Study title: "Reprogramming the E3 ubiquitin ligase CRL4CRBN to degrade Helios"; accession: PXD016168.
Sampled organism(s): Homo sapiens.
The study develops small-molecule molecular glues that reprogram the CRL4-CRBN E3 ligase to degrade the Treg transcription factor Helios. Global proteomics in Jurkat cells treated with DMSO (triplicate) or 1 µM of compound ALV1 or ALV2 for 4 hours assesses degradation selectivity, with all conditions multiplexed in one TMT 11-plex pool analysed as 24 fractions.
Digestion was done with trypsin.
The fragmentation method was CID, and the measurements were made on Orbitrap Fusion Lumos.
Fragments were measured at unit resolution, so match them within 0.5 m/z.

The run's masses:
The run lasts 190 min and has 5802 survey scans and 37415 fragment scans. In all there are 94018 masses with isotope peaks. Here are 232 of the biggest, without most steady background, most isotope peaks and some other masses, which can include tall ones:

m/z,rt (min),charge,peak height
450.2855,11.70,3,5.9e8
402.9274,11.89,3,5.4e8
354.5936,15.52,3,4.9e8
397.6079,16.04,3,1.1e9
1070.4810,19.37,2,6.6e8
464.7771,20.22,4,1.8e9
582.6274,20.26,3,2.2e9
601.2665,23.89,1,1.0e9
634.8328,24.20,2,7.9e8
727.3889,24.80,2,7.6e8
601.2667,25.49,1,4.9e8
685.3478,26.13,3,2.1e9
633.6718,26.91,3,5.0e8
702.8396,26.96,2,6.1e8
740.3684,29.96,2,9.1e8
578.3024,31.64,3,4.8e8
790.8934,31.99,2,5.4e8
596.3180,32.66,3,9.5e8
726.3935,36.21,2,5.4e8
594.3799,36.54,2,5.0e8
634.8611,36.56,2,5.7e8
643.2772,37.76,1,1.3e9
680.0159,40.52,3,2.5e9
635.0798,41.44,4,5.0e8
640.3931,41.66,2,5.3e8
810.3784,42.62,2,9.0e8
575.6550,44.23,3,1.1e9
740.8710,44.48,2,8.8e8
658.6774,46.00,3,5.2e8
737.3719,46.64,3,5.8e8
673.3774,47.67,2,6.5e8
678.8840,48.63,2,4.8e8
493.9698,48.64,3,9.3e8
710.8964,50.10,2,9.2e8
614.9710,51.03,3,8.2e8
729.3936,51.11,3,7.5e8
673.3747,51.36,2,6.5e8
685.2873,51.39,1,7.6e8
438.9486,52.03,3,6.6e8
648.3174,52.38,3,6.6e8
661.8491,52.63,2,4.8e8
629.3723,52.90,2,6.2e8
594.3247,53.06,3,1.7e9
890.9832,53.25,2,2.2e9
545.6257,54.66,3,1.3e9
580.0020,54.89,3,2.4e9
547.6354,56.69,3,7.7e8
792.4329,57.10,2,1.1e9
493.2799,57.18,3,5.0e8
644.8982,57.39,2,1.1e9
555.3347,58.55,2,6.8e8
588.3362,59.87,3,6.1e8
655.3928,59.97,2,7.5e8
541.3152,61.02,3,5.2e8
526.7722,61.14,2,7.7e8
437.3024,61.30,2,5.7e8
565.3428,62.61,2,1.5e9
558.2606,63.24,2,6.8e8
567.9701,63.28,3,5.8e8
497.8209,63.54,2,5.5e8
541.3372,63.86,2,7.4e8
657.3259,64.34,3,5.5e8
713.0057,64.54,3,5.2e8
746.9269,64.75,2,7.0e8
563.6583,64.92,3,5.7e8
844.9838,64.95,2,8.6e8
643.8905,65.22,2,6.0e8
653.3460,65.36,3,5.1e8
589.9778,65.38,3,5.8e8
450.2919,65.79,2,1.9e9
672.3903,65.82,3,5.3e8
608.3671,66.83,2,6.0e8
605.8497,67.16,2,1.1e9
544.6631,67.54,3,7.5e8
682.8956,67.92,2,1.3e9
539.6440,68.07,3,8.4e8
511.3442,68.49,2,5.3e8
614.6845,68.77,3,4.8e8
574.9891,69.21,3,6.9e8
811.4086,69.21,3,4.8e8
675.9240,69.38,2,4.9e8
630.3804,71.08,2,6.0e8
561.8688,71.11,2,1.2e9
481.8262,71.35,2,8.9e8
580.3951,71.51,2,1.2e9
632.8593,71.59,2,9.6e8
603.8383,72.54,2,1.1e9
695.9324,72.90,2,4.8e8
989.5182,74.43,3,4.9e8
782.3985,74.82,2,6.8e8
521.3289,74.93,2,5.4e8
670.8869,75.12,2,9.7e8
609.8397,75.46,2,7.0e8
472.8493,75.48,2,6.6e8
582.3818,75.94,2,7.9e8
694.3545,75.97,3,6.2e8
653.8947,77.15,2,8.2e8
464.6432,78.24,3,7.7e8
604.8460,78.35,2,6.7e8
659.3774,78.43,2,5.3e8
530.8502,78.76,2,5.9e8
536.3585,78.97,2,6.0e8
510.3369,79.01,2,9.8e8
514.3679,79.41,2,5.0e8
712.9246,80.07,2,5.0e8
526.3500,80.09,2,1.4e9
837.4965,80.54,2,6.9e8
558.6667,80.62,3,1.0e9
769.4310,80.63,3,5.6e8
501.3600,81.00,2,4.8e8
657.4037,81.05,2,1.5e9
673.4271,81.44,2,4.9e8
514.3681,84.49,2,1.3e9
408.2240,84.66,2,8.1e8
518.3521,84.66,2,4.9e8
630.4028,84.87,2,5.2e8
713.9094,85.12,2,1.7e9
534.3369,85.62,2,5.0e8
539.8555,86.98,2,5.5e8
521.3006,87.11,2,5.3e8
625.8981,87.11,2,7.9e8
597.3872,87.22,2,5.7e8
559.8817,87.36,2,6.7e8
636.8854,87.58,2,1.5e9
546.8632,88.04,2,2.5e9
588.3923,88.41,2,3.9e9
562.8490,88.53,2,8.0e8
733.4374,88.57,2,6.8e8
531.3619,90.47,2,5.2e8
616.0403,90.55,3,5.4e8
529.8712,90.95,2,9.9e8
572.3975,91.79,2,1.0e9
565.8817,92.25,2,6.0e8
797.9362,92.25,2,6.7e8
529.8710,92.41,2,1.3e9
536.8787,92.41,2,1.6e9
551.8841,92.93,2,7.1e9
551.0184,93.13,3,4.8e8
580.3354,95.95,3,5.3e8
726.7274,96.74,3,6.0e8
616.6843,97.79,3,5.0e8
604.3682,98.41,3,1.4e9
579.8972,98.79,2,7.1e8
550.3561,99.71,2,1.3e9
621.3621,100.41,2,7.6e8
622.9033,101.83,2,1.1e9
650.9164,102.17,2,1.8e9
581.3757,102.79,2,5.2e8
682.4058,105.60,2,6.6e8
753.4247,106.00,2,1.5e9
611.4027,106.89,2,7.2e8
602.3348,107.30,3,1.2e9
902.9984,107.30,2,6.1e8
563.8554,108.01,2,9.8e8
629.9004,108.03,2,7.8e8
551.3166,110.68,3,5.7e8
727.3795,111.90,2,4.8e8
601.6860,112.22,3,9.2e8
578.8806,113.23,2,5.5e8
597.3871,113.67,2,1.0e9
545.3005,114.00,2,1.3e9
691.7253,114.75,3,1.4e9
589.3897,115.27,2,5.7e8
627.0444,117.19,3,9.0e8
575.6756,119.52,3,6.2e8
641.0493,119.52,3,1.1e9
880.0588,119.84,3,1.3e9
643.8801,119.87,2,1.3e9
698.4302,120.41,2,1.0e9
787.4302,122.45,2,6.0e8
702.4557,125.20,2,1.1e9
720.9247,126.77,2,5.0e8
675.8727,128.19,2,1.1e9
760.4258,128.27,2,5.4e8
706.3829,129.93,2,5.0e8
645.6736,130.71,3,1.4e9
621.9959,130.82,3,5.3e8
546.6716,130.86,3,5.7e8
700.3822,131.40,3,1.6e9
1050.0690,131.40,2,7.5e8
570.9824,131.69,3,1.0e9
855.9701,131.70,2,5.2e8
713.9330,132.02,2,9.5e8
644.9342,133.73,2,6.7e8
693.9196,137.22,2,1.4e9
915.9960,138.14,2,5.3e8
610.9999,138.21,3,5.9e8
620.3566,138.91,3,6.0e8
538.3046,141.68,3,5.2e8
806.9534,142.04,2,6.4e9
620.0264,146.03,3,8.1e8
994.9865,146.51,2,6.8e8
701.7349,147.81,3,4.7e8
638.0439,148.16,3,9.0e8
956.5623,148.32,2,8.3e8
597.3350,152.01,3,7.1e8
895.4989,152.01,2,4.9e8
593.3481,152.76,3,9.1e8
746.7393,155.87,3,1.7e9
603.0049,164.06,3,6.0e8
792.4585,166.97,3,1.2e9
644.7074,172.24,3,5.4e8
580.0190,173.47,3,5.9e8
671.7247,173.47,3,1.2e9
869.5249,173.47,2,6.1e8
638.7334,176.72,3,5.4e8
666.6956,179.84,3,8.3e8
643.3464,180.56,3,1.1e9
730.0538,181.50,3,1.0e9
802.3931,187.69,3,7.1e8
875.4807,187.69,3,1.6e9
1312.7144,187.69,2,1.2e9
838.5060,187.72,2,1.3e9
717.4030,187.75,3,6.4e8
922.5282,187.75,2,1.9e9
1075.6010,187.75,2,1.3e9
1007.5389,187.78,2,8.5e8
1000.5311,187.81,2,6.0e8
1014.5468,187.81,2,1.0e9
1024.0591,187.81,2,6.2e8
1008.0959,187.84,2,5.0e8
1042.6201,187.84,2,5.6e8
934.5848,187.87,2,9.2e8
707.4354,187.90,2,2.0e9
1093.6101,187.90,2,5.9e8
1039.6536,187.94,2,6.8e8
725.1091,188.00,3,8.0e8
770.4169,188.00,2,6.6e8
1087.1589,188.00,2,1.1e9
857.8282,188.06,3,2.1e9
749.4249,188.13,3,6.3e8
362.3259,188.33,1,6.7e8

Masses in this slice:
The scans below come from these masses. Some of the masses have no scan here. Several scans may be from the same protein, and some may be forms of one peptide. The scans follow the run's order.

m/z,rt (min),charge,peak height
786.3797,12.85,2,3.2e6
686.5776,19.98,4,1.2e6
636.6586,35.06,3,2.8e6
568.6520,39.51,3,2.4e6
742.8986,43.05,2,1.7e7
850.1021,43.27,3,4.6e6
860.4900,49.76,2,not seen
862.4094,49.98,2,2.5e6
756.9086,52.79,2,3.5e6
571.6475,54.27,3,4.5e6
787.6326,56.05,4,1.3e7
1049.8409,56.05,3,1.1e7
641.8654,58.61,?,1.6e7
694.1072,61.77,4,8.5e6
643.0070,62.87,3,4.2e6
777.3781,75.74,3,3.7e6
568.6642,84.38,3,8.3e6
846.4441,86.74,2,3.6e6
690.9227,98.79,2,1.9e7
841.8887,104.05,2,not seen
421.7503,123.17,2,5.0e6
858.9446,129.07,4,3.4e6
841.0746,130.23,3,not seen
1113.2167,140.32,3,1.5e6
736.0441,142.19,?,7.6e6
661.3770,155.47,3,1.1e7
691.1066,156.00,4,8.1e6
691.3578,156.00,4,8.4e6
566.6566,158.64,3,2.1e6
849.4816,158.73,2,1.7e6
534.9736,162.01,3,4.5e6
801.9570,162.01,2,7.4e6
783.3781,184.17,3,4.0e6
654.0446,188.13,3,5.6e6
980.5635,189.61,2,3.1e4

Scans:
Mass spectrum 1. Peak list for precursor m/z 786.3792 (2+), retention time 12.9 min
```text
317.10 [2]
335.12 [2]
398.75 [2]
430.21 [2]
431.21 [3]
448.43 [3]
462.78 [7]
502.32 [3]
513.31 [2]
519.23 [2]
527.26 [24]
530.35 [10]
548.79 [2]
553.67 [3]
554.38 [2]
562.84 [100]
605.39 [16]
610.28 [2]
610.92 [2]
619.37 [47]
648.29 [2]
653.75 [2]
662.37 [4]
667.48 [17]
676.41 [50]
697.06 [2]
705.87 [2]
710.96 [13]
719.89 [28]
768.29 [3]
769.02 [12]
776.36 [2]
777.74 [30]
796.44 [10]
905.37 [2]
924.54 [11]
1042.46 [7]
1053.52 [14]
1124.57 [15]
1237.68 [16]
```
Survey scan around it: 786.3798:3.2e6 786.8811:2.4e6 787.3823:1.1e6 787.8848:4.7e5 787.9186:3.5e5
Top hit: [+229.1629]-NSVHEQEAINSD [confident]
Peaks accounted for: 562.84 [b8(2+)], 676.41 [b10(2+)], 619.37 [b9(2+)], 777.74 [prec-18(2+)], 719.89 [b11(2+)], 527.26 [b7(2+)], 667.48 [b4], 1237.68 [b9], 1124.57 [b8], 1053.52 [b7], 710.96 [b11-18(2+)], 924.54 [b6], 530.35 [b3], 796.44 [b5], 1042.46 [y9], 462.78 [b6(2+)], 648.29 [y6], 519.23 [y5], 317.10 [y3-18], 335.12 [y3], 513.31 [b3-17], 905.37 [y8], 776.36 [y7], 430.21 [y4-18]

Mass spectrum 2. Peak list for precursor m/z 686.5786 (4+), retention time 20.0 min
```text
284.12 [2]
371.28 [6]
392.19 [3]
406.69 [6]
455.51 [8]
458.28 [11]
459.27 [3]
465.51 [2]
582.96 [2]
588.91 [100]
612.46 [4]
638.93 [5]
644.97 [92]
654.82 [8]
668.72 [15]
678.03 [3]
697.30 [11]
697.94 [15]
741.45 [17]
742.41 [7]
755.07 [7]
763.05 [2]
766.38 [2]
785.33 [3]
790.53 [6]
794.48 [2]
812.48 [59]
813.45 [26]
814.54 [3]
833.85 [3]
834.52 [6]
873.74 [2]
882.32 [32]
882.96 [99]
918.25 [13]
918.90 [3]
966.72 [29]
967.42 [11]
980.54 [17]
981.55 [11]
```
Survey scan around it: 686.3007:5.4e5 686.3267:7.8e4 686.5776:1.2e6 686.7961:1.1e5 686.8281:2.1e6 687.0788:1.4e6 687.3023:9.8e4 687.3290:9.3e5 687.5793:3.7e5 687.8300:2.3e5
Top hit: [+229.1629]-EVPGEAPAPSADPARPHAC[+57.0215]PDC[+57.0215]GR [fairly confident]
Peaks accounted for: 588.91 [y16(3+)], 644.97 [y18(3+)], 812.48 [b6], 882.32 [y16(2+)], 966.72 [y18(2+)], 813.45 [b6 M+1], 980.54 [b8], 741.45 [b5], 668.72 [y19(3+)], 918.25 [y17(2+)], 697.30 [y12(2+)], 981.55 [b8 M+1], 458.28 [b2], 455.51 [b7(2+)], 755.07 [y13(2+)], 742.41 [b5 M+1], 790.53 [y14(2+)], 612.46 [b4], 833.85 [y15(2+)], 392.19 [y3], 459.27 [b2 M+1], 794.48 [b6-18]

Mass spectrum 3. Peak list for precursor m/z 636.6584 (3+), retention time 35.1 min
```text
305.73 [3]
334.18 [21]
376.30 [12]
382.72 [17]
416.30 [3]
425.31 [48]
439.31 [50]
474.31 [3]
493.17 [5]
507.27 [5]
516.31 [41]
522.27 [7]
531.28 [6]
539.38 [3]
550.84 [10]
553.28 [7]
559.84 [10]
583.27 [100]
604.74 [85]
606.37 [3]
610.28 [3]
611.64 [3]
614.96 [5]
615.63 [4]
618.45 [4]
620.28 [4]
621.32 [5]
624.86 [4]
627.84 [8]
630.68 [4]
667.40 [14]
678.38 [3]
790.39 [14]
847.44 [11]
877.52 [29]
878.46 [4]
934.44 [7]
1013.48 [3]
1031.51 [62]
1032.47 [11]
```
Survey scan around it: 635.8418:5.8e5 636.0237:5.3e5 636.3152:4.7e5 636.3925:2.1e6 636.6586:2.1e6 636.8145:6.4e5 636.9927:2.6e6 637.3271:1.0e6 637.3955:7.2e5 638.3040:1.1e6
Top hit: [+229.1629]-EGHGGPLPSGPSLTGC[+57.0215]R [confident]
Peaks accounted for: 1031.51 [y10], 439.31 [b7(2+)], 516.31 [y10(2+)], 877.52 [b7], 334.18 [b5(2+)], 382.72 [b6(2+)], 667.40 [b5], 790.39 [y7], 1032.47 [y10 M+1], 847.44 [y8], 550.84 [b10-18(2+)], 559.84 [b10(2+)], 553.28 [b3], 522.27 [b9-18(2+)], 934.44 [y9], 531.28 [b9(2+)], 493.17 [y4], 507.27 [y10-18(2+)], 621.32 [y12(2+)], 878.46 [b7 M+1], 416.30 [b2], 1013.48 [y10-18], 610.28 [b4], 678.38 [y14(2+)], 305.73 [b4(2+)], 606.37 [y5]

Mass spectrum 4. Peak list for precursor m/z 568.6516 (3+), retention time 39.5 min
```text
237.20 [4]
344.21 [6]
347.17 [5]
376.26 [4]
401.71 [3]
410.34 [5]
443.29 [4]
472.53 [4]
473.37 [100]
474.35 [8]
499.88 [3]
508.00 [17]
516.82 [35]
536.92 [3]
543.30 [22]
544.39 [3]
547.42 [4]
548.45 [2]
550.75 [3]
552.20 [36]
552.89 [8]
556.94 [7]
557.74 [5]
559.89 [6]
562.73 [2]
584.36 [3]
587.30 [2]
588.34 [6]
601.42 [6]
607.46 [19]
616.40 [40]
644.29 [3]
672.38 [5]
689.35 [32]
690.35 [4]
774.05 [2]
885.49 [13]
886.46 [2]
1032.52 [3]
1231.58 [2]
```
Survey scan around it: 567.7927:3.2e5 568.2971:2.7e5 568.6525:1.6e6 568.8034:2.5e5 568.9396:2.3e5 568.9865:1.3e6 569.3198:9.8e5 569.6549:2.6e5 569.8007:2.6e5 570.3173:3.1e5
Top hit: [+229.1629]-ETQTPVM[+15.9949]AQPK[+229.1629] [confident]
Peaks accounted for: 473.37 [y2], 616.40 [b9(2+)], 552.20 [b8(2+)], 516.82 [b7(2+)], 689.35 [b4], 543.30 [b8-18(2+)], 607.46 [b9-18(2+)], 508.00 [b7-18(2+) or y7(2+)], 885.49 [b6], 474.35 [y2 M+1], 588.34 [b3], 601.42 [y3], 410.34 [y5(2+)], 237.20 [y2(2+)], 376.26 [y1], 690.35 [b4 M+1], 1032.52 [b7], 584.36 [y3-17], 886.46 [b6 M+1], 1231.58 [b9]

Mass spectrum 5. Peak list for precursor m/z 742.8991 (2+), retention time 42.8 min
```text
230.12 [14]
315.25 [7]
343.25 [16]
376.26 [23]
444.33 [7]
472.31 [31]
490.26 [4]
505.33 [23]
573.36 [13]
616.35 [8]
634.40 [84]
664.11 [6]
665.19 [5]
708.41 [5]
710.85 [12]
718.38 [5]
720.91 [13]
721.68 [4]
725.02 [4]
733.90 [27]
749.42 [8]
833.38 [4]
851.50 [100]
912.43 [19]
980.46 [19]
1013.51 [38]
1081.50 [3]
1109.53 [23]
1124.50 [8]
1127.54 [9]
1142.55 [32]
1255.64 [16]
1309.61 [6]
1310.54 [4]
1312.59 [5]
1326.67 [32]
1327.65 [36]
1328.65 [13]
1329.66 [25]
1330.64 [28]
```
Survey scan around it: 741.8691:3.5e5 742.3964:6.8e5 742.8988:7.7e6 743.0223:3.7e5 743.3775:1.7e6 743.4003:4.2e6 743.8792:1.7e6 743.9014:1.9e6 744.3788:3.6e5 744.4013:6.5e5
Top hit: [+229.1629]-LETYDEEK[+229.1629] [confident]
Peaks accounted for: 851.50 [b5], 634.40 [y3], 1013.51 [y6], 1142.55 [y7], 472.31 [b2], 733.90 [prec-18(2+)], 376.26 [y1], 505.33 [y2], 1109.53 [b7], 912.43 [y5], 980.46 [b6], 343.25 [b1], 573.36 [b3], 749.42 [y4], 616.35 [y3-18], 1124.50 [y7-18], 444.33 [a2], 315.25 [a1], 718.38 [b4-18], 708.41 [a4], 833.38 [b5-18], 1081.50 [a7]

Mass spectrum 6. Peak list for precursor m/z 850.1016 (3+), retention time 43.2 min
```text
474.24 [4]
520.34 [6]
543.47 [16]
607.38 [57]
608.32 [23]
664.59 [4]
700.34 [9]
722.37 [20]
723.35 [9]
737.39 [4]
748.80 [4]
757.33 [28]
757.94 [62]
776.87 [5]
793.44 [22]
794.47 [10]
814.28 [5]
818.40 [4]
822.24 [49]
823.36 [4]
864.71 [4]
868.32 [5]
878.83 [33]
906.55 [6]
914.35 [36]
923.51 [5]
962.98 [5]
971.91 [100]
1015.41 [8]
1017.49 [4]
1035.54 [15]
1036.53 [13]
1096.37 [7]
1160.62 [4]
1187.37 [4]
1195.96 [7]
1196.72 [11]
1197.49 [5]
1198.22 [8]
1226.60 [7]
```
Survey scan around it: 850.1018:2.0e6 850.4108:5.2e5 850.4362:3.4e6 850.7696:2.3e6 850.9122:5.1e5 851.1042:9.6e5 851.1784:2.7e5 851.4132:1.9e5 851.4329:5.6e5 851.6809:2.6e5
Top hit: no peptide assigned

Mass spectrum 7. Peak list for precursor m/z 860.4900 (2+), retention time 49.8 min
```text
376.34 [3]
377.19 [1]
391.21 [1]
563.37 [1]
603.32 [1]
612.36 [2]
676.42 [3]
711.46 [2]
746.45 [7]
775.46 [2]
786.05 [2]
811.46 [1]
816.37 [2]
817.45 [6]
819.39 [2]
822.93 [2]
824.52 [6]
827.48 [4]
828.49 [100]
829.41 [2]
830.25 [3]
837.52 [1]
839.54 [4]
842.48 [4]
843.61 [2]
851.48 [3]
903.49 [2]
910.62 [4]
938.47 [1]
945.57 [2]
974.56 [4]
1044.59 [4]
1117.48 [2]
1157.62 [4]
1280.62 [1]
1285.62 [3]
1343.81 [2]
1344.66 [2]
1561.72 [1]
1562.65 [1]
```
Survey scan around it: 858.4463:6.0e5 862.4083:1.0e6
Top hit: [+229.1629]-M[+15.9949]SVIVQAPSGEK[+229.1629] [confident]
Peaks accounted for: 746.45 [y5], 817.45 [y6], 1157.62 [y9], 1044.59 [y8], 974.56 [b7], 676.42 [b4], 851.48 [prec-18(2+)], 376.34 [y1], 945.57 [y7], 903.49 [b6], 775.46 [b5], 1343.81 [y11]

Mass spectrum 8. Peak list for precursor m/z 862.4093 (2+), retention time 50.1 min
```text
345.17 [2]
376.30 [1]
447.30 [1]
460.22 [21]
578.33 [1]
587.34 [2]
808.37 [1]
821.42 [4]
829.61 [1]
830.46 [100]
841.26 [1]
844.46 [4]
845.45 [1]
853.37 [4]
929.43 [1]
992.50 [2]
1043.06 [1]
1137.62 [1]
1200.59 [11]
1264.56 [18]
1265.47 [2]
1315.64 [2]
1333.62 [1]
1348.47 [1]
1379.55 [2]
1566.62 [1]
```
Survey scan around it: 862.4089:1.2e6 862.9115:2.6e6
Top hit: [+229.1629]-DN[+0.9840]STM[+15.9949]GYMMAK[+229.1629] [fairly confident] or [+229.1629]-DN[+0.9840]STMGYM[+15.9949]MAK[+229.1629] [doubtful]
Peaks accounted for (best match): 460.22 [b2], 1264.56 [y9], 853.37 [prec-18(2+)], 345.17 [b1], 1265.47 [y9 M+1], 1348.47 [b10], 376.30 [y1], 447.30 [y2], 578.33 [y3]

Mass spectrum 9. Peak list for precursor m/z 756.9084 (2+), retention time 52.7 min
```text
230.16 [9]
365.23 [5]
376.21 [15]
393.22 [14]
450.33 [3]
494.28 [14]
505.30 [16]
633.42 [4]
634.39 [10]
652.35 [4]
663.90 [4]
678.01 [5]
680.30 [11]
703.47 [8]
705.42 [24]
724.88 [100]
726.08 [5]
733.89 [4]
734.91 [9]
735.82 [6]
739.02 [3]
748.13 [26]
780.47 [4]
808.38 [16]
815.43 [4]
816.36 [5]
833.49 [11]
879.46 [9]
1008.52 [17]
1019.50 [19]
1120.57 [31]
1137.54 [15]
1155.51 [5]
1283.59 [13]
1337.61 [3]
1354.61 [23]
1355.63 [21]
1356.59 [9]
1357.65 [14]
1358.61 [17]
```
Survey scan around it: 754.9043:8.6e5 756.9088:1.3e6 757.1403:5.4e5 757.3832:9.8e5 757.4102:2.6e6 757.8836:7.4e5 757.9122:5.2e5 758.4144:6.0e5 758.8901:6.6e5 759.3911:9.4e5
Top hit: [+229.1629]-YTWQAEEK[+229.1629] [confident]
Peaks accounted for: 1120.57 [y7], 748.13 [prec-18(2+)], 705.42 [y4], 1019.50 [y6], 1008.52 [b6], 808.38 [b4], 505.30 [y2], 1137.54 [b7], 376.21 [y1], 393.22 [b1], 494.28 [b2], 833.49 [y5], 680.30 [b3], 634.39 [y3], 879.46 [b5], 365.23 [a1], 816.36 [y5-17], 815.43 [y5-18], 652.35 [a3], 780.47 [a4]

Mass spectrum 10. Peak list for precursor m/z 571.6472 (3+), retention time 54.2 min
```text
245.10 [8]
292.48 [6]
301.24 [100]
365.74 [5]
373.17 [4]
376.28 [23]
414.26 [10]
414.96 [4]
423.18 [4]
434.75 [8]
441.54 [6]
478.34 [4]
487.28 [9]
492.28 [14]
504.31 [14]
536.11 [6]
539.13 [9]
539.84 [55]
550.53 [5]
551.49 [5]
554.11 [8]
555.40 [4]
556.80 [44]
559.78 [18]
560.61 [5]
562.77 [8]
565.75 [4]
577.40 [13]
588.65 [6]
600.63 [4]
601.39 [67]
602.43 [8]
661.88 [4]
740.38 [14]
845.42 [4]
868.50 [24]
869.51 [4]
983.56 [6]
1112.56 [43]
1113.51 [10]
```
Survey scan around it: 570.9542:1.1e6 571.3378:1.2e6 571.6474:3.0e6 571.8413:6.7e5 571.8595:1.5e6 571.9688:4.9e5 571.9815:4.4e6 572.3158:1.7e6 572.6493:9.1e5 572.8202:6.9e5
Top hit: [+229.1629]-ALYYQDEPQK[+229.1629] [confident]
Peaks accounted for: 301.24 [b1], 601.39 [y3], 556.80 [b7(2+)], 1112.56 [b7], 868.50 [b5], 376.28 [y1], 559.78 [y7-18(2+)], 492.28 [b6(2+)], 504.31 [y2], 740.38 [b4], 577.40 [b3], 1113.51 [b7 M+1], 414.26 [b2], 487.28 [y6(2+) or y2-17], 434.75 [b5(2+)], 602.43 [y3 M+1], 983.56 [b6], 365.74 [y4(2+)], 478.34 [y6-18(2+)], 845.42 [y5], 423.18 [y5(2+)], 565.75 [prec-18(3+)], 869.51 [b5 M+1]

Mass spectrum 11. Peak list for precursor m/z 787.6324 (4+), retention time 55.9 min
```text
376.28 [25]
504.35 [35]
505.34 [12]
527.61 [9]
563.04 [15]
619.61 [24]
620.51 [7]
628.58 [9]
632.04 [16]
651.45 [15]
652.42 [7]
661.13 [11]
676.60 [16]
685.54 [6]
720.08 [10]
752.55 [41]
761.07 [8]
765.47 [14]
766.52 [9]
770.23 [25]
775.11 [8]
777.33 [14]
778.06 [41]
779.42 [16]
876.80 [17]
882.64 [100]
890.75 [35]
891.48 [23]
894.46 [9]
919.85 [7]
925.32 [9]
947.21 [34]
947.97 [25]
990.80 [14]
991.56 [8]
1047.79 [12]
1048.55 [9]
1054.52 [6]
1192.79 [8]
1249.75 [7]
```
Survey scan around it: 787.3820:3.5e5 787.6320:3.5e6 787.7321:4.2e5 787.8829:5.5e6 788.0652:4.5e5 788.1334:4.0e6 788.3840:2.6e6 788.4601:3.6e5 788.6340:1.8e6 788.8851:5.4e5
Against scan 1, the neutral mass is about 1575.76 Da heavier. Recurring here: that scan's b8(2+), b9(2+), b10(2+) and b11(2+).
Top hit: [+229.1629]-NSVHEQEAINSDPELSNC[+57.0215]ENFQK[+229.1629] [confident]
Peaks accounted for: 890.75 [b14(2+)], 504.35 [y2], 947.21 [b15(2+)], 376.28 [y1], 619.61 [b9(2+)], 779.42 [b5-17], 676.60 [b10(2+)], 651.45 [y3], 563.04 [b8(2+)], 765.47 [y4], 777.33 [b12(2+)], 990.80 [b16(2+)], 505.34 [y2 M+1], 1047.79 [b17(2+)], 720.08 [b11(2+)], 527.61 [b7(2+) or y6(2+)], 766.52 [y4 M+1], 894.46 [y5], 628.58 [y8(2+)], 652.42 [y3 M+1], 1054.52 [y6]

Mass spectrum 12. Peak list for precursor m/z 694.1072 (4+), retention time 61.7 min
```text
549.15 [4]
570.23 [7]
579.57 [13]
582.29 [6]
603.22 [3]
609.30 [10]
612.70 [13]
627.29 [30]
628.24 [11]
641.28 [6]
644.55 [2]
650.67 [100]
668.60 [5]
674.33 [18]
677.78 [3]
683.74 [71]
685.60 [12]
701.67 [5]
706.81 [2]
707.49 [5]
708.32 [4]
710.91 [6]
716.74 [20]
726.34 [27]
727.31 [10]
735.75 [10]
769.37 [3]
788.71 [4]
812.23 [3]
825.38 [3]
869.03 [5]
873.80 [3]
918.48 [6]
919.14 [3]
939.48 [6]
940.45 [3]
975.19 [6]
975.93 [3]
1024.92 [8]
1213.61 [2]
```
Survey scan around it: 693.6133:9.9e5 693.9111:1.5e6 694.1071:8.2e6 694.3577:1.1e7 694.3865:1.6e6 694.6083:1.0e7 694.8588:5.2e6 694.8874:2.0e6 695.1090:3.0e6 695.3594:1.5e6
Top hit: [+229.1629]-TPLSAAAHTHPVYC[+57.0215]VNVVGTQNAH [confident]
Peaks accounted for: 650.67 [b16(3+)], 683.74 [b17(3+)], 627.29 [y6], 726.34 [y7], 612.70 [b15(3+)], 579.57 [b14(3+)], 628.24 [y6 M+1], 727.31 [y7 M+1], 609.30 [y6-18 or b10(2+)], 735.75 [b19(3+)], 570.23 [y5], 939.48 [y9], 975.19 [b16(2+)], 825.38 [y8], 940.45 [y9 M+1], 706.81 [b12(2+)]

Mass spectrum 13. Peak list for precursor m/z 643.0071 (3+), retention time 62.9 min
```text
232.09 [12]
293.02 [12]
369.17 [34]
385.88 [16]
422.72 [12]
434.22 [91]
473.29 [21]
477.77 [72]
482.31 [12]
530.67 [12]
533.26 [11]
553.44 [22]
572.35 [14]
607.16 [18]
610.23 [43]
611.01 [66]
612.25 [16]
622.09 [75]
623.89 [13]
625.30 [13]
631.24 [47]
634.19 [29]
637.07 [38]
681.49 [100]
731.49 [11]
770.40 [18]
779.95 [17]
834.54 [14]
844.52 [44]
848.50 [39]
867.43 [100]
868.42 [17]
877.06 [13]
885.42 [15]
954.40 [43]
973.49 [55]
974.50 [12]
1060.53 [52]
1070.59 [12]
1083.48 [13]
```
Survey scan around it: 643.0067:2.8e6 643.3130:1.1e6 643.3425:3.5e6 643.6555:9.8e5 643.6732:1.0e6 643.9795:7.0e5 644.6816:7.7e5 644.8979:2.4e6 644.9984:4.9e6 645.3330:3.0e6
Top hit: [+229.1629]-PLIGAYESPC[+57.0215]QLHGR [confident]
Peaks accounted for: 681.49 [b5], 867.43 [y7], 434.22 [y7(2+)], 477.77 [y8(2+)], 973.49 [b7], 1060.53 [b8], 844.52 [b6], 954.40 [y8], 610.23 [y5], 848.50 [b13(2+)], 637.07 [prec-18(3+)], 369.17 [y3], 553.44 [b3], 770.40 [y6], 868.42 [y7 M+1], 779.95 [b12(2+)], 385.88 [y6(2+)], 1083.48 [y9], 877.06 [b14(2+)], 623.89 [y10(2+)], 530.67 [b8(2+)], 422.72 [b6(2+)], 482.31 [y4], 232.09 [y2], 974.50 [b7 M+1], 533.26 [y9-18(2+)]

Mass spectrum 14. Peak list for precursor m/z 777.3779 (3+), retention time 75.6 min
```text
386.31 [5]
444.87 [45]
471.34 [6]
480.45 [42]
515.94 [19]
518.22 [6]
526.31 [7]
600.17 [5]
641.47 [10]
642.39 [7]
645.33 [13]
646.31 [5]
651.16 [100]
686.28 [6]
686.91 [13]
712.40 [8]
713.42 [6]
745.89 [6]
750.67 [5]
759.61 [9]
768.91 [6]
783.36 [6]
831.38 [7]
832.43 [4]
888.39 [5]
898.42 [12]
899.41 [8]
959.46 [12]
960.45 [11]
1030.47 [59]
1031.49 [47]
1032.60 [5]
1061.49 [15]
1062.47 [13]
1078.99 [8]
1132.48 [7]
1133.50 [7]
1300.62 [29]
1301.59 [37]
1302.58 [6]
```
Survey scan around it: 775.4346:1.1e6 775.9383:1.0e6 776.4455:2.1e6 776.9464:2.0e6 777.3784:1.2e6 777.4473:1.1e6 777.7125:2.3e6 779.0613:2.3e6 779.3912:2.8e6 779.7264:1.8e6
Top hit: [+229.1629]-C[+57.0215]SPAWGAAPAAYDAADTHLR [confident]
Peaks accounted for: 651.16 [y12(2+)], 1030.47 [b8], 1031.49 [b8 M+1], 444.87 [b6(2+)], 480.45 [b7(2+)], 1300.62 [y12], 515.94 [b8(2+)], 1061.49 [y9], 645.33 [b4], 959.46 [b7], 898.42 [y8], 641.47 [y5], 712.40 [y6], 1078.99 [b19(2+)], 899.41 [y8 M+1], 526.31 [y4], 1132.48 [y10], 831.38 [b5], 686.28 [y13(2+)], 783.36 [y7], 888.39 [b6], 646.31 [b4 M+1], 832.43 [b5 M+1]

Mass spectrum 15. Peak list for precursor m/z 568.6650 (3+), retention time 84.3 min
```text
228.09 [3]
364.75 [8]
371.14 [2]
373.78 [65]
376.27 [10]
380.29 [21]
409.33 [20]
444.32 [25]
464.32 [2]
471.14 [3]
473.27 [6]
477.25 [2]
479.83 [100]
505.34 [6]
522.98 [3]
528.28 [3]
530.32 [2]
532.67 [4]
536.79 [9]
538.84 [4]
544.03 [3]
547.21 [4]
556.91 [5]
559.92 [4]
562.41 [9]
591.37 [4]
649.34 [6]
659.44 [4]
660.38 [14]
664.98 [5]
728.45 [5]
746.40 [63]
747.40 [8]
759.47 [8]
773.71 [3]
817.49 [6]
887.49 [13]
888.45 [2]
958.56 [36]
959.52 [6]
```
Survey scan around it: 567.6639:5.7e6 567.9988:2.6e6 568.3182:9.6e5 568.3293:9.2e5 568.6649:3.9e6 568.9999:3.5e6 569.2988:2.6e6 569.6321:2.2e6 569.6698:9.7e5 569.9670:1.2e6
Relative to scan 7, this peptide measures about 15.99 Da lighter. Shared peaks include that scan's y1, y5 and y6. Shifted by that mass: that scan's b4 to 660.38, b5 to 759.47, b6 to 887.49, b7 to 958.56.
Top hit: [+229.1629]-MSVIVQAPSGEK[+229.1629] [confident]
Peaks accounted for: 479.83 [b7(2+)], 373.78 [y5(2+)], 746.40 [y5], 958.56 [b7], 444.32 [b6(2+)], 380.29 [b5(2+)], 409.33 [y6(2+)], 660.38 [b4], 887.49 [b6], 376.27 [y1], 562.41 [y3], 759.47 [b5], 747.40 [y5 M+1], 473.27 [y7(2+)], 817.49 [y6], 959.52 [b7 M+1], 505.34 [y2], 649.34 [y4], 664.98 [b11(2+)], 728.45 [y5-18], 591.37 [b10-18(2+)], 547.21 [b3], 522.98 [y8(2+)], 528.28 [b8(2+)], 464.32 [y7-18(2+)], 888.45 [b6 M+1]

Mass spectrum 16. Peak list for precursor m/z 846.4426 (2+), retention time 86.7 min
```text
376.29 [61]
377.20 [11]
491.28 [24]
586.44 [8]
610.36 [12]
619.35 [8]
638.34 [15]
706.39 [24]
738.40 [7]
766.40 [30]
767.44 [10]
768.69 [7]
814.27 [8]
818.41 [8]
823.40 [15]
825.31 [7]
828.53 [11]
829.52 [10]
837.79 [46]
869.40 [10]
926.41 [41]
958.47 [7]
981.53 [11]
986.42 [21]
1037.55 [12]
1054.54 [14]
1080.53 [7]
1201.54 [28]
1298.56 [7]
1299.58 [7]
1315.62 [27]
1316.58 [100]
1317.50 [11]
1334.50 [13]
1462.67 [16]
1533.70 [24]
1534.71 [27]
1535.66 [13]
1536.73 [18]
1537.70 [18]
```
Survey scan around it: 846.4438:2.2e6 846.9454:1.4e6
Top hit: [+229.1629]-FNFQGYSQDK[+229.1629] [confident]
Peaks accounted for: 1316.58 [b9], 376.29 [y1], 837.79 [prec-18(2+)], 926.41 [y6], 766.40 [b4], 1201.54 [y8 or b8], 1315.62 [y9], 491.28 [y2 or b2], 706.39 [y4], 986.42 [b6], 823.40 [b5], 638.34 [b3], 1054.54 [y7], 1037.55 [y7-17], 610.36 [a3], 377.20 [b1], 1317.50 [b9 M+1], 767.44 [b4 M+1], 869.40 [y5], 619.35 [y3], 738.40 [a4], 958.47 [a6]

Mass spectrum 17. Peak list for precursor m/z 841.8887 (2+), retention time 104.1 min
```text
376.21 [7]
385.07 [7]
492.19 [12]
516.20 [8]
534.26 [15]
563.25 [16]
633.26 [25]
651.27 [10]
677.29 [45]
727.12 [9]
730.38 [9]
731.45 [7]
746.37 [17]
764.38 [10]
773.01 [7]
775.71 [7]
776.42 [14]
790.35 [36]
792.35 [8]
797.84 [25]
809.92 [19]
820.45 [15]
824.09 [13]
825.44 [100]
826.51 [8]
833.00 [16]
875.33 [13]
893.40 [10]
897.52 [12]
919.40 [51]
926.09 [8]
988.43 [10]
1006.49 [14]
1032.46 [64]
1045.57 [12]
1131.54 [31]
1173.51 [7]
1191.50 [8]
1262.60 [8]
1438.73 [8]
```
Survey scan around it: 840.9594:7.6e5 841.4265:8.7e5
Top hit: EFGSMVLELNASDDR [confident]
Peaks accounted for: 1032.46 [y9], 919.40 [y8], 677.29 [y6], 790.35 [y7], 1131.54 [y10], 633.26 [b6-18], 746.37 [b7-18], 833.00 [prec-18(2+)], 563.25 [y5], 534.26 [b5-18], 1006.49 [b9], 875.33 [b8-18], 492.19 [y4], 651.27 [b6], 893.40 [b8], 764.38 [b7], 988.43 [b9-18], 1191.50 [b11], 1262.60 [y11], 1173.51 [b11-18]

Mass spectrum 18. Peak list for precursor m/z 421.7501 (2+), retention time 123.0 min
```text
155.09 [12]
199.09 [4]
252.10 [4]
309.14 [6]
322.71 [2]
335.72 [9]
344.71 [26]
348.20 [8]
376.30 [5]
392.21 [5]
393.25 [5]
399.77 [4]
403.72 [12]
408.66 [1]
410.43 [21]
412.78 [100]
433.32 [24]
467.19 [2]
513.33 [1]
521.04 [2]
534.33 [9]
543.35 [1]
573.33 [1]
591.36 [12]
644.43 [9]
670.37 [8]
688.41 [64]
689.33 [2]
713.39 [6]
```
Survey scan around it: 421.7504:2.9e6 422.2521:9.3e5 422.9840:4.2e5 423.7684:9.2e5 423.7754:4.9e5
Top hit: unknown

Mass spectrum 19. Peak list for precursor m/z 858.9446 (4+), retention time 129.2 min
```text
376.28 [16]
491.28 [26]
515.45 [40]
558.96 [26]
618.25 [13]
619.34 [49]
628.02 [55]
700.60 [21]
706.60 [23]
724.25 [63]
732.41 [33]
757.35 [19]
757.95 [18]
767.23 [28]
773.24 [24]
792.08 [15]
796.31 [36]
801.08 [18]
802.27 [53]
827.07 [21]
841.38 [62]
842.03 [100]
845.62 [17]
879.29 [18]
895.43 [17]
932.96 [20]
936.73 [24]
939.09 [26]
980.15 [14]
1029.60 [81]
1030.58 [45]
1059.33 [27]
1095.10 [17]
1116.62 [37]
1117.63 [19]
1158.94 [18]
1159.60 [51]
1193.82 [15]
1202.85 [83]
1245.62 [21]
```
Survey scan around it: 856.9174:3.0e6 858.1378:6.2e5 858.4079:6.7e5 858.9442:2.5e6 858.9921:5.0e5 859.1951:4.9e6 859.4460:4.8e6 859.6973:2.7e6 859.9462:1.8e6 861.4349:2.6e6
Top hit: [+229.1629]-GEPFASHSLVSATSVGDSGTAESPSLLQDK[+229.1629] [confident]
Peaks accounted for: 1202.85 [b23(2+)], 1029.60 [y7], 841.38 [b15-18(2+)], 628.02 [b10(2+)], 619.34 [y3], 1030.58 [y7 M+1], 515.45 [y7(2+)], 1116.62 [y8], 732.41 [y4], 1059.33 [b20(2+)], 491.28 [y2], 558.96 [y8(2+)], 936.73 [b17(2+)], 1245.62 [y9], 1117.63 [y8 M+1], 757.35 [b13(2+)], 879.29 [b16(2+)], 801.08 [b14(2+)], 1158.94 [b22(2+)], 845.62 [y5], 376.28 [y1], 1193.82 [b23-18(2+)], 980.15 [b18(2+)]

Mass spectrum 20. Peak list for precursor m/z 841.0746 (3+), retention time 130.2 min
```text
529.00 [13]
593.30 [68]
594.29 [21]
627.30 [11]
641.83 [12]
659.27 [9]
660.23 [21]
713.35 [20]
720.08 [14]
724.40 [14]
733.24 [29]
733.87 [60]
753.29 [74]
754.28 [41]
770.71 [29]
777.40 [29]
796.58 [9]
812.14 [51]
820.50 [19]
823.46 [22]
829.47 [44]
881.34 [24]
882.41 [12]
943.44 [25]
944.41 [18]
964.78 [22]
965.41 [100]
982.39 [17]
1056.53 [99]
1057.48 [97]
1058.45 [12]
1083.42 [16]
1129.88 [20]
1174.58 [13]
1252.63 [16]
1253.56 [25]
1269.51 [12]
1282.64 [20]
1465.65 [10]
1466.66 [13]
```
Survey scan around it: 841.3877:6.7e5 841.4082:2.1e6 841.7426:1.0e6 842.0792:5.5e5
Top hit: [+229.1629]-VYGC[+57.0215]SFLPVGETTQC[+57.0215]PSYAR [fairly confident]
Peaks accounted for: 965.41 [b15(2+) or y8-17], 1056.53 [b7], 753.29 [y6], 593.30 [y5], 812.14 [b13-18(2+)], 754.28 [y6 M+1], 733.24 [y13(2+)], 770.71 [b12(2+)], 943.44 [b6], 881.34 [y7], 594.29 [y5 M+1], 944.41 [b6 M+1], 982.39 [y8], 1083.42 [y9], 1252.63 [b9], 724.40 [y13-18(2+)], 720.08 [b11(2+)], 1269.51 [y11], 882.41 [y7 M+1], 1465.65 [y13]

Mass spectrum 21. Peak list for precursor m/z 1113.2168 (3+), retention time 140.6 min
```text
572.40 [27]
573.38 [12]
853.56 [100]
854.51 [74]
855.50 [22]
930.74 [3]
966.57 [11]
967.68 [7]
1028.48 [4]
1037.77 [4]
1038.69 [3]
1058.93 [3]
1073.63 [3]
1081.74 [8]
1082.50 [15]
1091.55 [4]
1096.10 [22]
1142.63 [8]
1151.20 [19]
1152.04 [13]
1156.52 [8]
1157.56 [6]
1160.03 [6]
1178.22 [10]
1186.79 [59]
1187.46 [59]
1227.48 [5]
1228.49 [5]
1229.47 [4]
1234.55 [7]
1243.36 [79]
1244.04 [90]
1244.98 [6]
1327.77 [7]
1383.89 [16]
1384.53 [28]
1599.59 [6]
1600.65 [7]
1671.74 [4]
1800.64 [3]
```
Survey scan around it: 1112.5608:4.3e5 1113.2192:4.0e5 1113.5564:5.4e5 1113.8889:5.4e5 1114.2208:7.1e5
Top hit: [+229.1629]-GAPEEQDAEAGDAEAEDAEDAALPALPVK[+229.1629] [fairly confident]
Peaks accounted for: 853.56 [y6], 1243.36 [b23(2+)], 1186.79 [b22(2+)], 572.40 [y3], 1151.20 [b21(2+)], 1383.89 [b26(2+)], 1082.50 [y20-18(2+)], 573.38 [y3 M+1], 966.57 [y7], 1156.52 [b9], 1600.65 [b14 M+1], 967.68 [y7 M+1], 1157.56 [b9 M+1], 1599.59 [b14], 1227.48 [b10], 1037.77 [y8]

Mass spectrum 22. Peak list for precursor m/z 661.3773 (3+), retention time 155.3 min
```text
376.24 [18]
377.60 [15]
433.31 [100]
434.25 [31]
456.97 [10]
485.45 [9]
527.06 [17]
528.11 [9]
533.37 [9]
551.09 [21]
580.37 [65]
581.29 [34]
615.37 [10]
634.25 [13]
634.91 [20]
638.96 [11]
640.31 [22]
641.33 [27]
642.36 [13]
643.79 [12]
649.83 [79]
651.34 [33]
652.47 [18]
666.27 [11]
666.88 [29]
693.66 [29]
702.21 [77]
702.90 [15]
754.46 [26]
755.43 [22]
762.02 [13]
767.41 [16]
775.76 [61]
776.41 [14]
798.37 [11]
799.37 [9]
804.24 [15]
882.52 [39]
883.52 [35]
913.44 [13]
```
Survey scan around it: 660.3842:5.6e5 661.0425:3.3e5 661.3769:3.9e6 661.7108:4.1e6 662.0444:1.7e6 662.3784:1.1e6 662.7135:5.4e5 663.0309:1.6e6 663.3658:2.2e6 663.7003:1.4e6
Top hit: [+229.1629]-ALNILQSTNM[+15.9949]AFGK[+229.1629] [confident]
Peaks accounted for: 433.31 [y2], 702.21 [b11(2+)], 580.37 [y3], 775.76 [b12(2+)], 882.52 [b6], 651.34 [y4], 434.25 [y2 M+1], 641.33 [b4], 754.46 [b5], 551.09 [y8(2+)], 652.47 [y4 M+1], 376.24 [y1], 804.24 [b13(2+)], 642.36 [b4 M+1], 798.37 [y5], 666.27 [b10(2+)], 485.45 [b7(2+)]

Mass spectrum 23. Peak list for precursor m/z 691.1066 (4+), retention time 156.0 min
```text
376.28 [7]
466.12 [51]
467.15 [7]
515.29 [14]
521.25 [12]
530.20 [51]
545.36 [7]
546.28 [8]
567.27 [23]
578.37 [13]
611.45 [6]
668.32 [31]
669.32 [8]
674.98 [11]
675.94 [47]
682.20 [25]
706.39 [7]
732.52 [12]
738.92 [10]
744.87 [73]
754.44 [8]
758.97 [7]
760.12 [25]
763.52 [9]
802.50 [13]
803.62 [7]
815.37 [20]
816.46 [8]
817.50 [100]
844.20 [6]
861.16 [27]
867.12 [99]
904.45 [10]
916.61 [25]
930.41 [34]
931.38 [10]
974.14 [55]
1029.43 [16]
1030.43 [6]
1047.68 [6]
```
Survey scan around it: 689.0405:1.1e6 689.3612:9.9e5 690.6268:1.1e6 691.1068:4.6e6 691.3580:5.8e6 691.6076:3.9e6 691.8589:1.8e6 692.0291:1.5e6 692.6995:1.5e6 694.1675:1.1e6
Top hit: [+229.1629]-QGDPNYHPVLPWVVDFTTPHGR [confident]
Peaks accounted for: 817.50 [b12(2+)], 867.12 [b13(2+)], 744.87 [y19(3+)], 974.14 [b15(2+)], 466.12 [y4], 530.20 [b3], 675.94 [b10(2+)], 930.41 [y8], 668.32 [y6], 861.16 [y15(2+)], 916.61 [b14(2+)], 567.27 [y5], 815.37 [y7], 1029.43 [y9], 515.29 [y9(2+)], 521.25 [b7(2+)], 904.45 [b6], 931.38 [y8 M+1], 816.46 [y7 M+1], 669.32 [y6 M+1], 467.15 [y4 M+1], 706.39 [y12(2+)], 1047.68 [b16(2+)], 1030.43 [y9 M+1]

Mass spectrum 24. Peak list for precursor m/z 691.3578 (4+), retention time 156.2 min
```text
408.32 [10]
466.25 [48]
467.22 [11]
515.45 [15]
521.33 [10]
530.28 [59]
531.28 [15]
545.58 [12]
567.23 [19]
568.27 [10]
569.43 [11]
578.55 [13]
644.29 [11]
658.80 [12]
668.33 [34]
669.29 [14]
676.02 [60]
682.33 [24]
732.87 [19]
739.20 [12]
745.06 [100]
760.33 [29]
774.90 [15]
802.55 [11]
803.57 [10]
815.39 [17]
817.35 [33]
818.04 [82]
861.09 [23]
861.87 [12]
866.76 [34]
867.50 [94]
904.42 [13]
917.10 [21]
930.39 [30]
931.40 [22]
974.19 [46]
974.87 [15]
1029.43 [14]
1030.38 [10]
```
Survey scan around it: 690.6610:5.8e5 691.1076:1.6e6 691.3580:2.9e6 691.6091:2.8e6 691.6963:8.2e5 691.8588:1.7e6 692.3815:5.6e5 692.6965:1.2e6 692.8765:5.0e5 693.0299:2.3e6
Top hit: [+229.1629]-QGDPNYHPVLPWVVDFTTPHGR at M+1 [confident]
Peaks accounted for: 745.06 [y19(3+)], 676.02 [b10(2+)], 530.28 [b3], 466.25 [y4], 974.19 [b15(2+)], 866.76 [b13(2+)], 668.33 [y6], 817.35 [b12(2+)], 930.39 [y8], 861.09 [y15(2+)], 931.40 [y8 M+1], 567.23 [y5], 815.39 [y7], 515.45 [y9(2+)], 531.28 [b3 M+1], 669.29 [y6 M+1], 1029.43 [y9], 904.42 [b6], 467.22 [y4 M+1], 408.32 [y7(2+)], 1030.38 [y9 M+1], 521.33 [b7(2+)]

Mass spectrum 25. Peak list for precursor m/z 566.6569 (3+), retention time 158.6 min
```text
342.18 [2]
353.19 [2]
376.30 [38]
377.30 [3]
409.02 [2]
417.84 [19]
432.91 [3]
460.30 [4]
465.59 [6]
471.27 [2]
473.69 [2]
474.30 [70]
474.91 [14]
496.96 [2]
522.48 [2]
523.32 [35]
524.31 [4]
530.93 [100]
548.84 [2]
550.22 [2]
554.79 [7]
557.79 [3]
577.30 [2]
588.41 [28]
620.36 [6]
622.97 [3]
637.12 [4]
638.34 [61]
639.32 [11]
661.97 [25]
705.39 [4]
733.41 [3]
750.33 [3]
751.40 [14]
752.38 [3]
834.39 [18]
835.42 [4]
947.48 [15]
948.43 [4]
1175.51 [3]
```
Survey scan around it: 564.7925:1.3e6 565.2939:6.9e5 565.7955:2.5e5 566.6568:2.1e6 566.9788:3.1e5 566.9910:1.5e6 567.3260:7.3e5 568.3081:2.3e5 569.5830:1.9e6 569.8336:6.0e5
Top hit: [+229.1629]-TM[+15.9949]VQELLDFK[+229.1629] [confident]
Peaks accounted for: 530.93 [b7(2+)], 474.30 [b6(2+)], 638.34 [y3], 376.30 [y1], 523.32 [y2], 588.41 [b8(2+)], 661.97 [b9(2+)], 417.84 [b5(2+)], 834.39 [b5], 947.48 [b6], 751.40 [y4], 639.32 [y3 M+1], 620.36 [y3-18], 524.31 [y2 M+1], 705.39 [b4], 835.42 [b5 M+1], 460.30 [b2-18], 948.43 [b6 M+1], 733.41 [y4-18], 752.38 [y4 M+1], 1175.51 [b8], 432.91 [y5(2+)], 377.30 [y1 M+1], 577.30 [b3]

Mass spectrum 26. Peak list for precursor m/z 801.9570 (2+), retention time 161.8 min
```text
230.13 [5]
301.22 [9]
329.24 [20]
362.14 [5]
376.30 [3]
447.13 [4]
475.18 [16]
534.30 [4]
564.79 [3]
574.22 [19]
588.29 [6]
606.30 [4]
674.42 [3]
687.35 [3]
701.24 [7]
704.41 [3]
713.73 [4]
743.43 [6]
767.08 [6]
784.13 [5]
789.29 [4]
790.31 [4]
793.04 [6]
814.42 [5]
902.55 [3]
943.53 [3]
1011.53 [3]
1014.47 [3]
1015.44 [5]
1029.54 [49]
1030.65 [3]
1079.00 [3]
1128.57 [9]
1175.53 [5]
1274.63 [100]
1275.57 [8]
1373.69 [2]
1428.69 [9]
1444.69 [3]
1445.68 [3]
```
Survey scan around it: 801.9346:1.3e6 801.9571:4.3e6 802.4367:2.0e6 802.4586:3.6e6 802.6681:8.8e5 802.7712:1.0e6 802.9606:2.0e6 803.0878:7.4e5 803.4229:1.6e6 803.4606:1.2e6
Top hit: [+229.1629]-VPYAELLGLQDR [fairly confident] or [+229.1629]-VPYAELLLGQDR [doubtful]
Peaks accounted for (best match): 1274.63 [y11], 329.24 [b1], 1428.69 [b11], 301.22 [a1], 1275.57 [y11 M+1], 701.24 [y6], 588.29 [y5], 793.04 [prec-18(2+)], 1015.44 [b7], 814.42 [y7], 789.29 [b5], 943.53 [y8], 1014.47 [y9], 902.55 [b6]

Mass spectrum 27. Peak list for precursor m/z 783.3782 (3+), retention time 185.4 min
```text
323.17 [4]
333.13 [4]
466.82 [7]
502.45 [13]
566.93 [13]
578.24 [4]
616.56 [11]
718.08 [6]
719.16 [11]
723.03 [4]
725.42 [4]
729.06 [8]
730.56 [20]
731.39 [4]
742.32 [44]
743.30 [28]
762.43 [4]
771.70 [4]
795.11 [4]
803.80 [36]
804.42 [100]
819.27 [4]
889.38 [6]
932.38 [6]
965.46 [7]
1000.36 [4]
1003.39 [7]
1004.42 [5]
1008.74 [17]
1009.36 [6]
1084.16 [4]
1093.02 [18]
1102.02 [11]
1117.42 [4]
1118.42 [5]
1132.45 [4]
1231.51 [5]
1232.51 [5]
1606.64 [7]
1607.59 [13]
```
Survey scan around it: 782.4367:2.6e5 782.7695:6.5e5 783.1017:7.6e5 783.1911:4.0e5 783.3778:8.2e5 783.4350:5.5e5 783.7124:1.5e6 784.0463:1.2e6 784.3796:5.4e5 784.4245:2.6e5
Top hit: [+229.1629]-GSAMQDLAEVNNFPPQSWQ [fairly confident]
Peaks accounted for: 742.32 [y6], 803.80 [b13(2+)], 730.56 [b12(2+)], 1093.02 [b18-18(2+) or b18-17(2+)], 1008.74 [b17(2+)], 502.45 [b8(2+)], 566.93 [b9(2+)], 616.56 [b10(2+)], 1102.02 [b18(2+)], 1606.64 [b13], 932.38 [b7], 889.38 [y7], 1231.51 [b10], 1117.42 [y9], 333.13 [y2], 1132.45 [b9], 819.27 [b6]

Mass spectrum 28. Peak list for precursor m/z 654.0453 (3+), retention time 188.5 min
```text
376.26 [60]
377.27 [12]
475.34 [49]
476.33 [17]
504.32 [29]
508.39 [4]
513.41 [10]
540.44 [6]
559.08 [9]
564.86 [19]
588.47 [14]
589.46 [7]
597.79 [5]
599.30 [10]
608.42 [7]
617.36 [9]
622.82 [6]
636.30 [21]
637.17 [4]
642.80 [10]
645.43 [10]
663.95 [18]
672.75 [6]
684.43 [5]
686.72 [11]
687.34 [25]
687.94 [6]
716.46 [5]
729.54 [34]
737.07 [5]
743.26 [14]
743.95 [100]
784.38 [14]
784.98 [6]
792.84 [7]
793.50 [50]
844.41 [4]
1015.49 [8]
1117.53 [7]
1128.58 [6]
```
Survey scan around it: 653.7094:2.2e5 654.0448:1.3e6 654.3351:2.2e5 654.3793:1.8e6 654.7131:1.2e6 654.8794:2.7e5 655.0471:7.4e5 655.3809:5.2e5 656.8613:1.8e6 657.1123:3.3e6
Top hit: [+229.1629]-EELLEC[+57.0215]IQQLVK[+229.1629] [confident]
Peaks accounted for: 376.26 [y1], 475.34 [y2], 687.34 [b9(2+)], 476.33 [y2 M+1], 743.26 [b10(2+)], 588.47 [y3], 377.27 [y1 M+1], 559.08 [b7(2+)], 589.46 [y3 M+1], 1117.53 [y7], 622.82 [b8(2+)], 716.46 [y4], 737.07 [y10(2+)], 844.41 [y5]

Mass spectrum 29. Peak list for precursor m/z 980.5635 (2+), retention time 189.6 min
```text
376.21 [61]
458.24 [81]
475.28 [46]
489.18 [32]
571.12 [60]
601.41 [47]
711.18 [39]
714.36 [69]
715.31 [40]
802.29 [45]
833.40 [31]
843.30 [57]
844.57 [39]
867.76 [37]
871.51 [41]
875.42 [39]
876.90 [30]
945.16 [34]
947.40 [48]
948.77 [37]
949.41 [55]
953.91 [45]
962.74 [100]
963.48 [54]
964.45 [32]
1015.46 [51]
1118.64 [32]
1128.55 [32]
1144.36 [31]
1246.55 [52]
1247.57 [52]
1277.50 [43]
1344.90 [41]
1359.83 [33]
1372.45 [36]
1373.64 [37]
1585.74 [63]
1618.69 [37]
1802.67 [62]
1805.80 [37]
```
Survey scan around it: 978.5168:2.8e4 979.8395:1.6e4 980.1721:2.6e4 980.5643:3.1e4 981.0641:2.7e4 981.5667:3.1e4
Same neutral mass as scan 28, in a different charge state. Shared peaks include scan 28's y1, y2 and y5.
Top hit: [+229.1629]-EELLEC[+57.0215]IQQLVK[+229.1629] [confident]
Peaks accounted for: 714.36 [b4], 376.21 [y1], 843.30 [b5], 1246.55 [y8], 601.41 [b3], 475.28 [y2], 715.31 [b4 M+1], 844.57 [y5], 1373.64 [b9 M+1], 1372.45 [b9], 1359.83 [y9]

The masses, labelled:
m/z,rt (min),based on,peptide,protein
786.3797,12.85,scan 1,[+229.1629]-NSVHEQEAINSD,SKA3
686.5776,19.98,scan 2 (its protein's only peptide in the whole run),[+229.1629]-EVPGEAPAPSADPARPHAC[+57.0215]PDC[+57.0215]GR,ZNF771 (rests on one peptide)
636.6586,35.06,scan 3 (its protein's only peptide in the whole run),[+229.1629]-EGHGGPLPSGPSLTGC[+57.0215]R,PIAS3 (rests on one peptide)
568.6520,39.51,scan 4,[+229.1629]-ETQTPVM[+15.9949]AQPK[+229.1629],DYNC1I2
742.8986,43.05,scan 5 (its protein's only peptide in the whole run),[+229.1629]-LETYDEEK[+229.1629],FAM111B (rests on one peptide)
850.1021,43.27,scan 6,unknown,-
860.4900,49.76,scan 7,[+229.1629]-M[+15.9949]SVIVQAPSGEK[+229.1629],ATP11B
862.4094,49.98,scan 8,[+229.1629]-DN[+0.9840]STM[+15.9949]GYMMAK[+229.1629] (site uncertain),HSP90AB1 (or a close relative)
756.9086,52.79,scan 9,[+229.1629]-YTWQAEEK[+229.1629],ATP11B
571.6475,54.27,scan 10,[+229.1629]-ALYYQDEPQK[+229.1629],RBM41
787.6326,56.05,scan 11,[+229.1629]-NSVHEQEAINSDPELSNC[+57.0215]ENFQK[+229.1629],SKA3
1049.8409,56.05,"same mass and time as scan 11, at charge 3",[+229.1629]-NSVHEQEAINSDPELSNC[+57.0215]ENFQK[+229.1629],SKA3
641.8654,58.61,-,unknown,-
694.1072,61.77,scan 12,[+229.1629]-TPLSAAAHTHPVYC[+57.0215]VNVVGTQNAH,DYNC1I2 (or a close relative)
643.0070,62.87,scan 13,[+229.1629]-PLIGAYESPC[+57.0215]QLHGR,WDR81
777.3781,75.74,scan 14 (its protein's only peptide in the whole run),[+229.1629]-C[+57.0215]SPAWGAAPAAYDAADTHLR,GAMT (rests on one peptide)
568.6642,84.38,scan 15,[+229.1629]-MSVIVQAPSGEK[+229.1629],ATP11B
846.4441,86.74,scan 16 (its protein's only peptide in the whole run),[+229.1629]-FNFQGYSQDK[+229.1629],UBR1 (rests on one peptide)
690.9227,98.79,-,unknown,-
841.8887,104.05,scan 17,EFGSMVLELNASDDR,RFC5
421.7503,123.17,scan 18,unknown,-
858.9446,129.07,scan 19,[+229.1629]-GEPFASHSLVSATSVGDSGTAESPSLLQDK[+229.1629],RBM41
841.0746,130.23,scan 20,[+229.1629]-VYGC[+57.0215]SFLPVGETTQC[+57.0215]PSYAR,WDR81
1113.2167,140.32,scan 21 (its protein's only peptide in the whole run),[+229.1629]-GAPEEQDAEAGDAEAEDAEDAALPALPVK[+229.1629],CCSAP (rests on one peptide)
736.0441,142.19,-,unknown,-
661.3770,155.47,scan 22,[+229.1629]-ALNILQSTNM[+15.9949]AFGK[+229.1629],RFC5
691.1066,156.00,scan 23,[+229.1629]-QGDPNYHPVLPWVVDFTTPHGR,WDR81
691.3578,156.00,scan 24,[+229.1629]-QGDPNYHPVLPWVVDFTTPHGR at M+1,WDR81
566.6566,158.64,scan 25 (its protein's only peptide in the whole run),[+229.1629]-TM[+15.9949]VQELLDFK[+229.1629],CUL4B (rests on one peptide)
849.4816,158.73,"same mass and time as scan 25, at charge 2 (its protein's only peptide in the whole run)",[+229.1629]-TM[+15.9949]VQELLDFK[+229.1629],CUL4B (rests on one peptide)
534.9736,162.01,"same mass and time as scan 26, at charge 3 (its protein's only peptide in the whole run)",[+229.1629]-VPYAELLGLQDR,LIPT2 (rests on one peptide)
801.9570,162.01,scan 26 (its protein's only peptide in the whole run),[+229.1629]-VPYAELLGLQDR,LIPT2 (rests on one peptide)
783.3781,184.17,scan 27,[+229.1629]-GSAMQDLAEVNNFPPQSWQ,AP1G1
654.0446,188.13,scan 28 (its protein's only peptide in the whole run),[+229.1629]-EELLEC[+57.0215]IQQLVK[+229.1629],BCAT1 (rests on one peptide)
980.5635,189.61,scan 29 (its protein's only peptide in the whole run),[+229.1629]-EELLEC[+57.0215]IQQLVK[+229.1629],BCAT1 (rests on one peptide)

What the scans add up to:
- Scans 1 and 11: 2 peptides of Spindle and kinetochore-associated protein 3 (SKA3, Q8IX90). These scans cover residues 109-131 of its 412 residues.
- Scans 4 and 12: 2 peptides of Cytoplasmic dynein 1 intermediate chain 2 (DYNC1I2, Q13409). These scans cover residues 159-169 and 373-396 of its 638 residues. 1 of the peptides could also come from a close relative.
- Scans 7, 9 and 15: 2 peptides of Phospholipid-transporting ATPase IF (ATP11B, Q9Y2G3). These scans cover residues 309-316 and 579-590 of its 1177 residues.
- Scans 10 and 19: 2 peptides of RNA-binding protein 41 (RBM41, Q96IZ5). These scans cover residues 170-179 and 210-239 of its 413 residues.
- Scans 13, 20, 23 and 24: 3 peptides of WD repeat-containing protein 81 (WDR81, Q562E7). These scans cover residues 184-203, 374-395 and 965-979 of its 1941 residues.
- Scans 17 and 22: 2 peptides of Replication factor C subunit 5 (RFC5, P40937). These scans cover residues 82-96 and 216-229 of its 340 residues.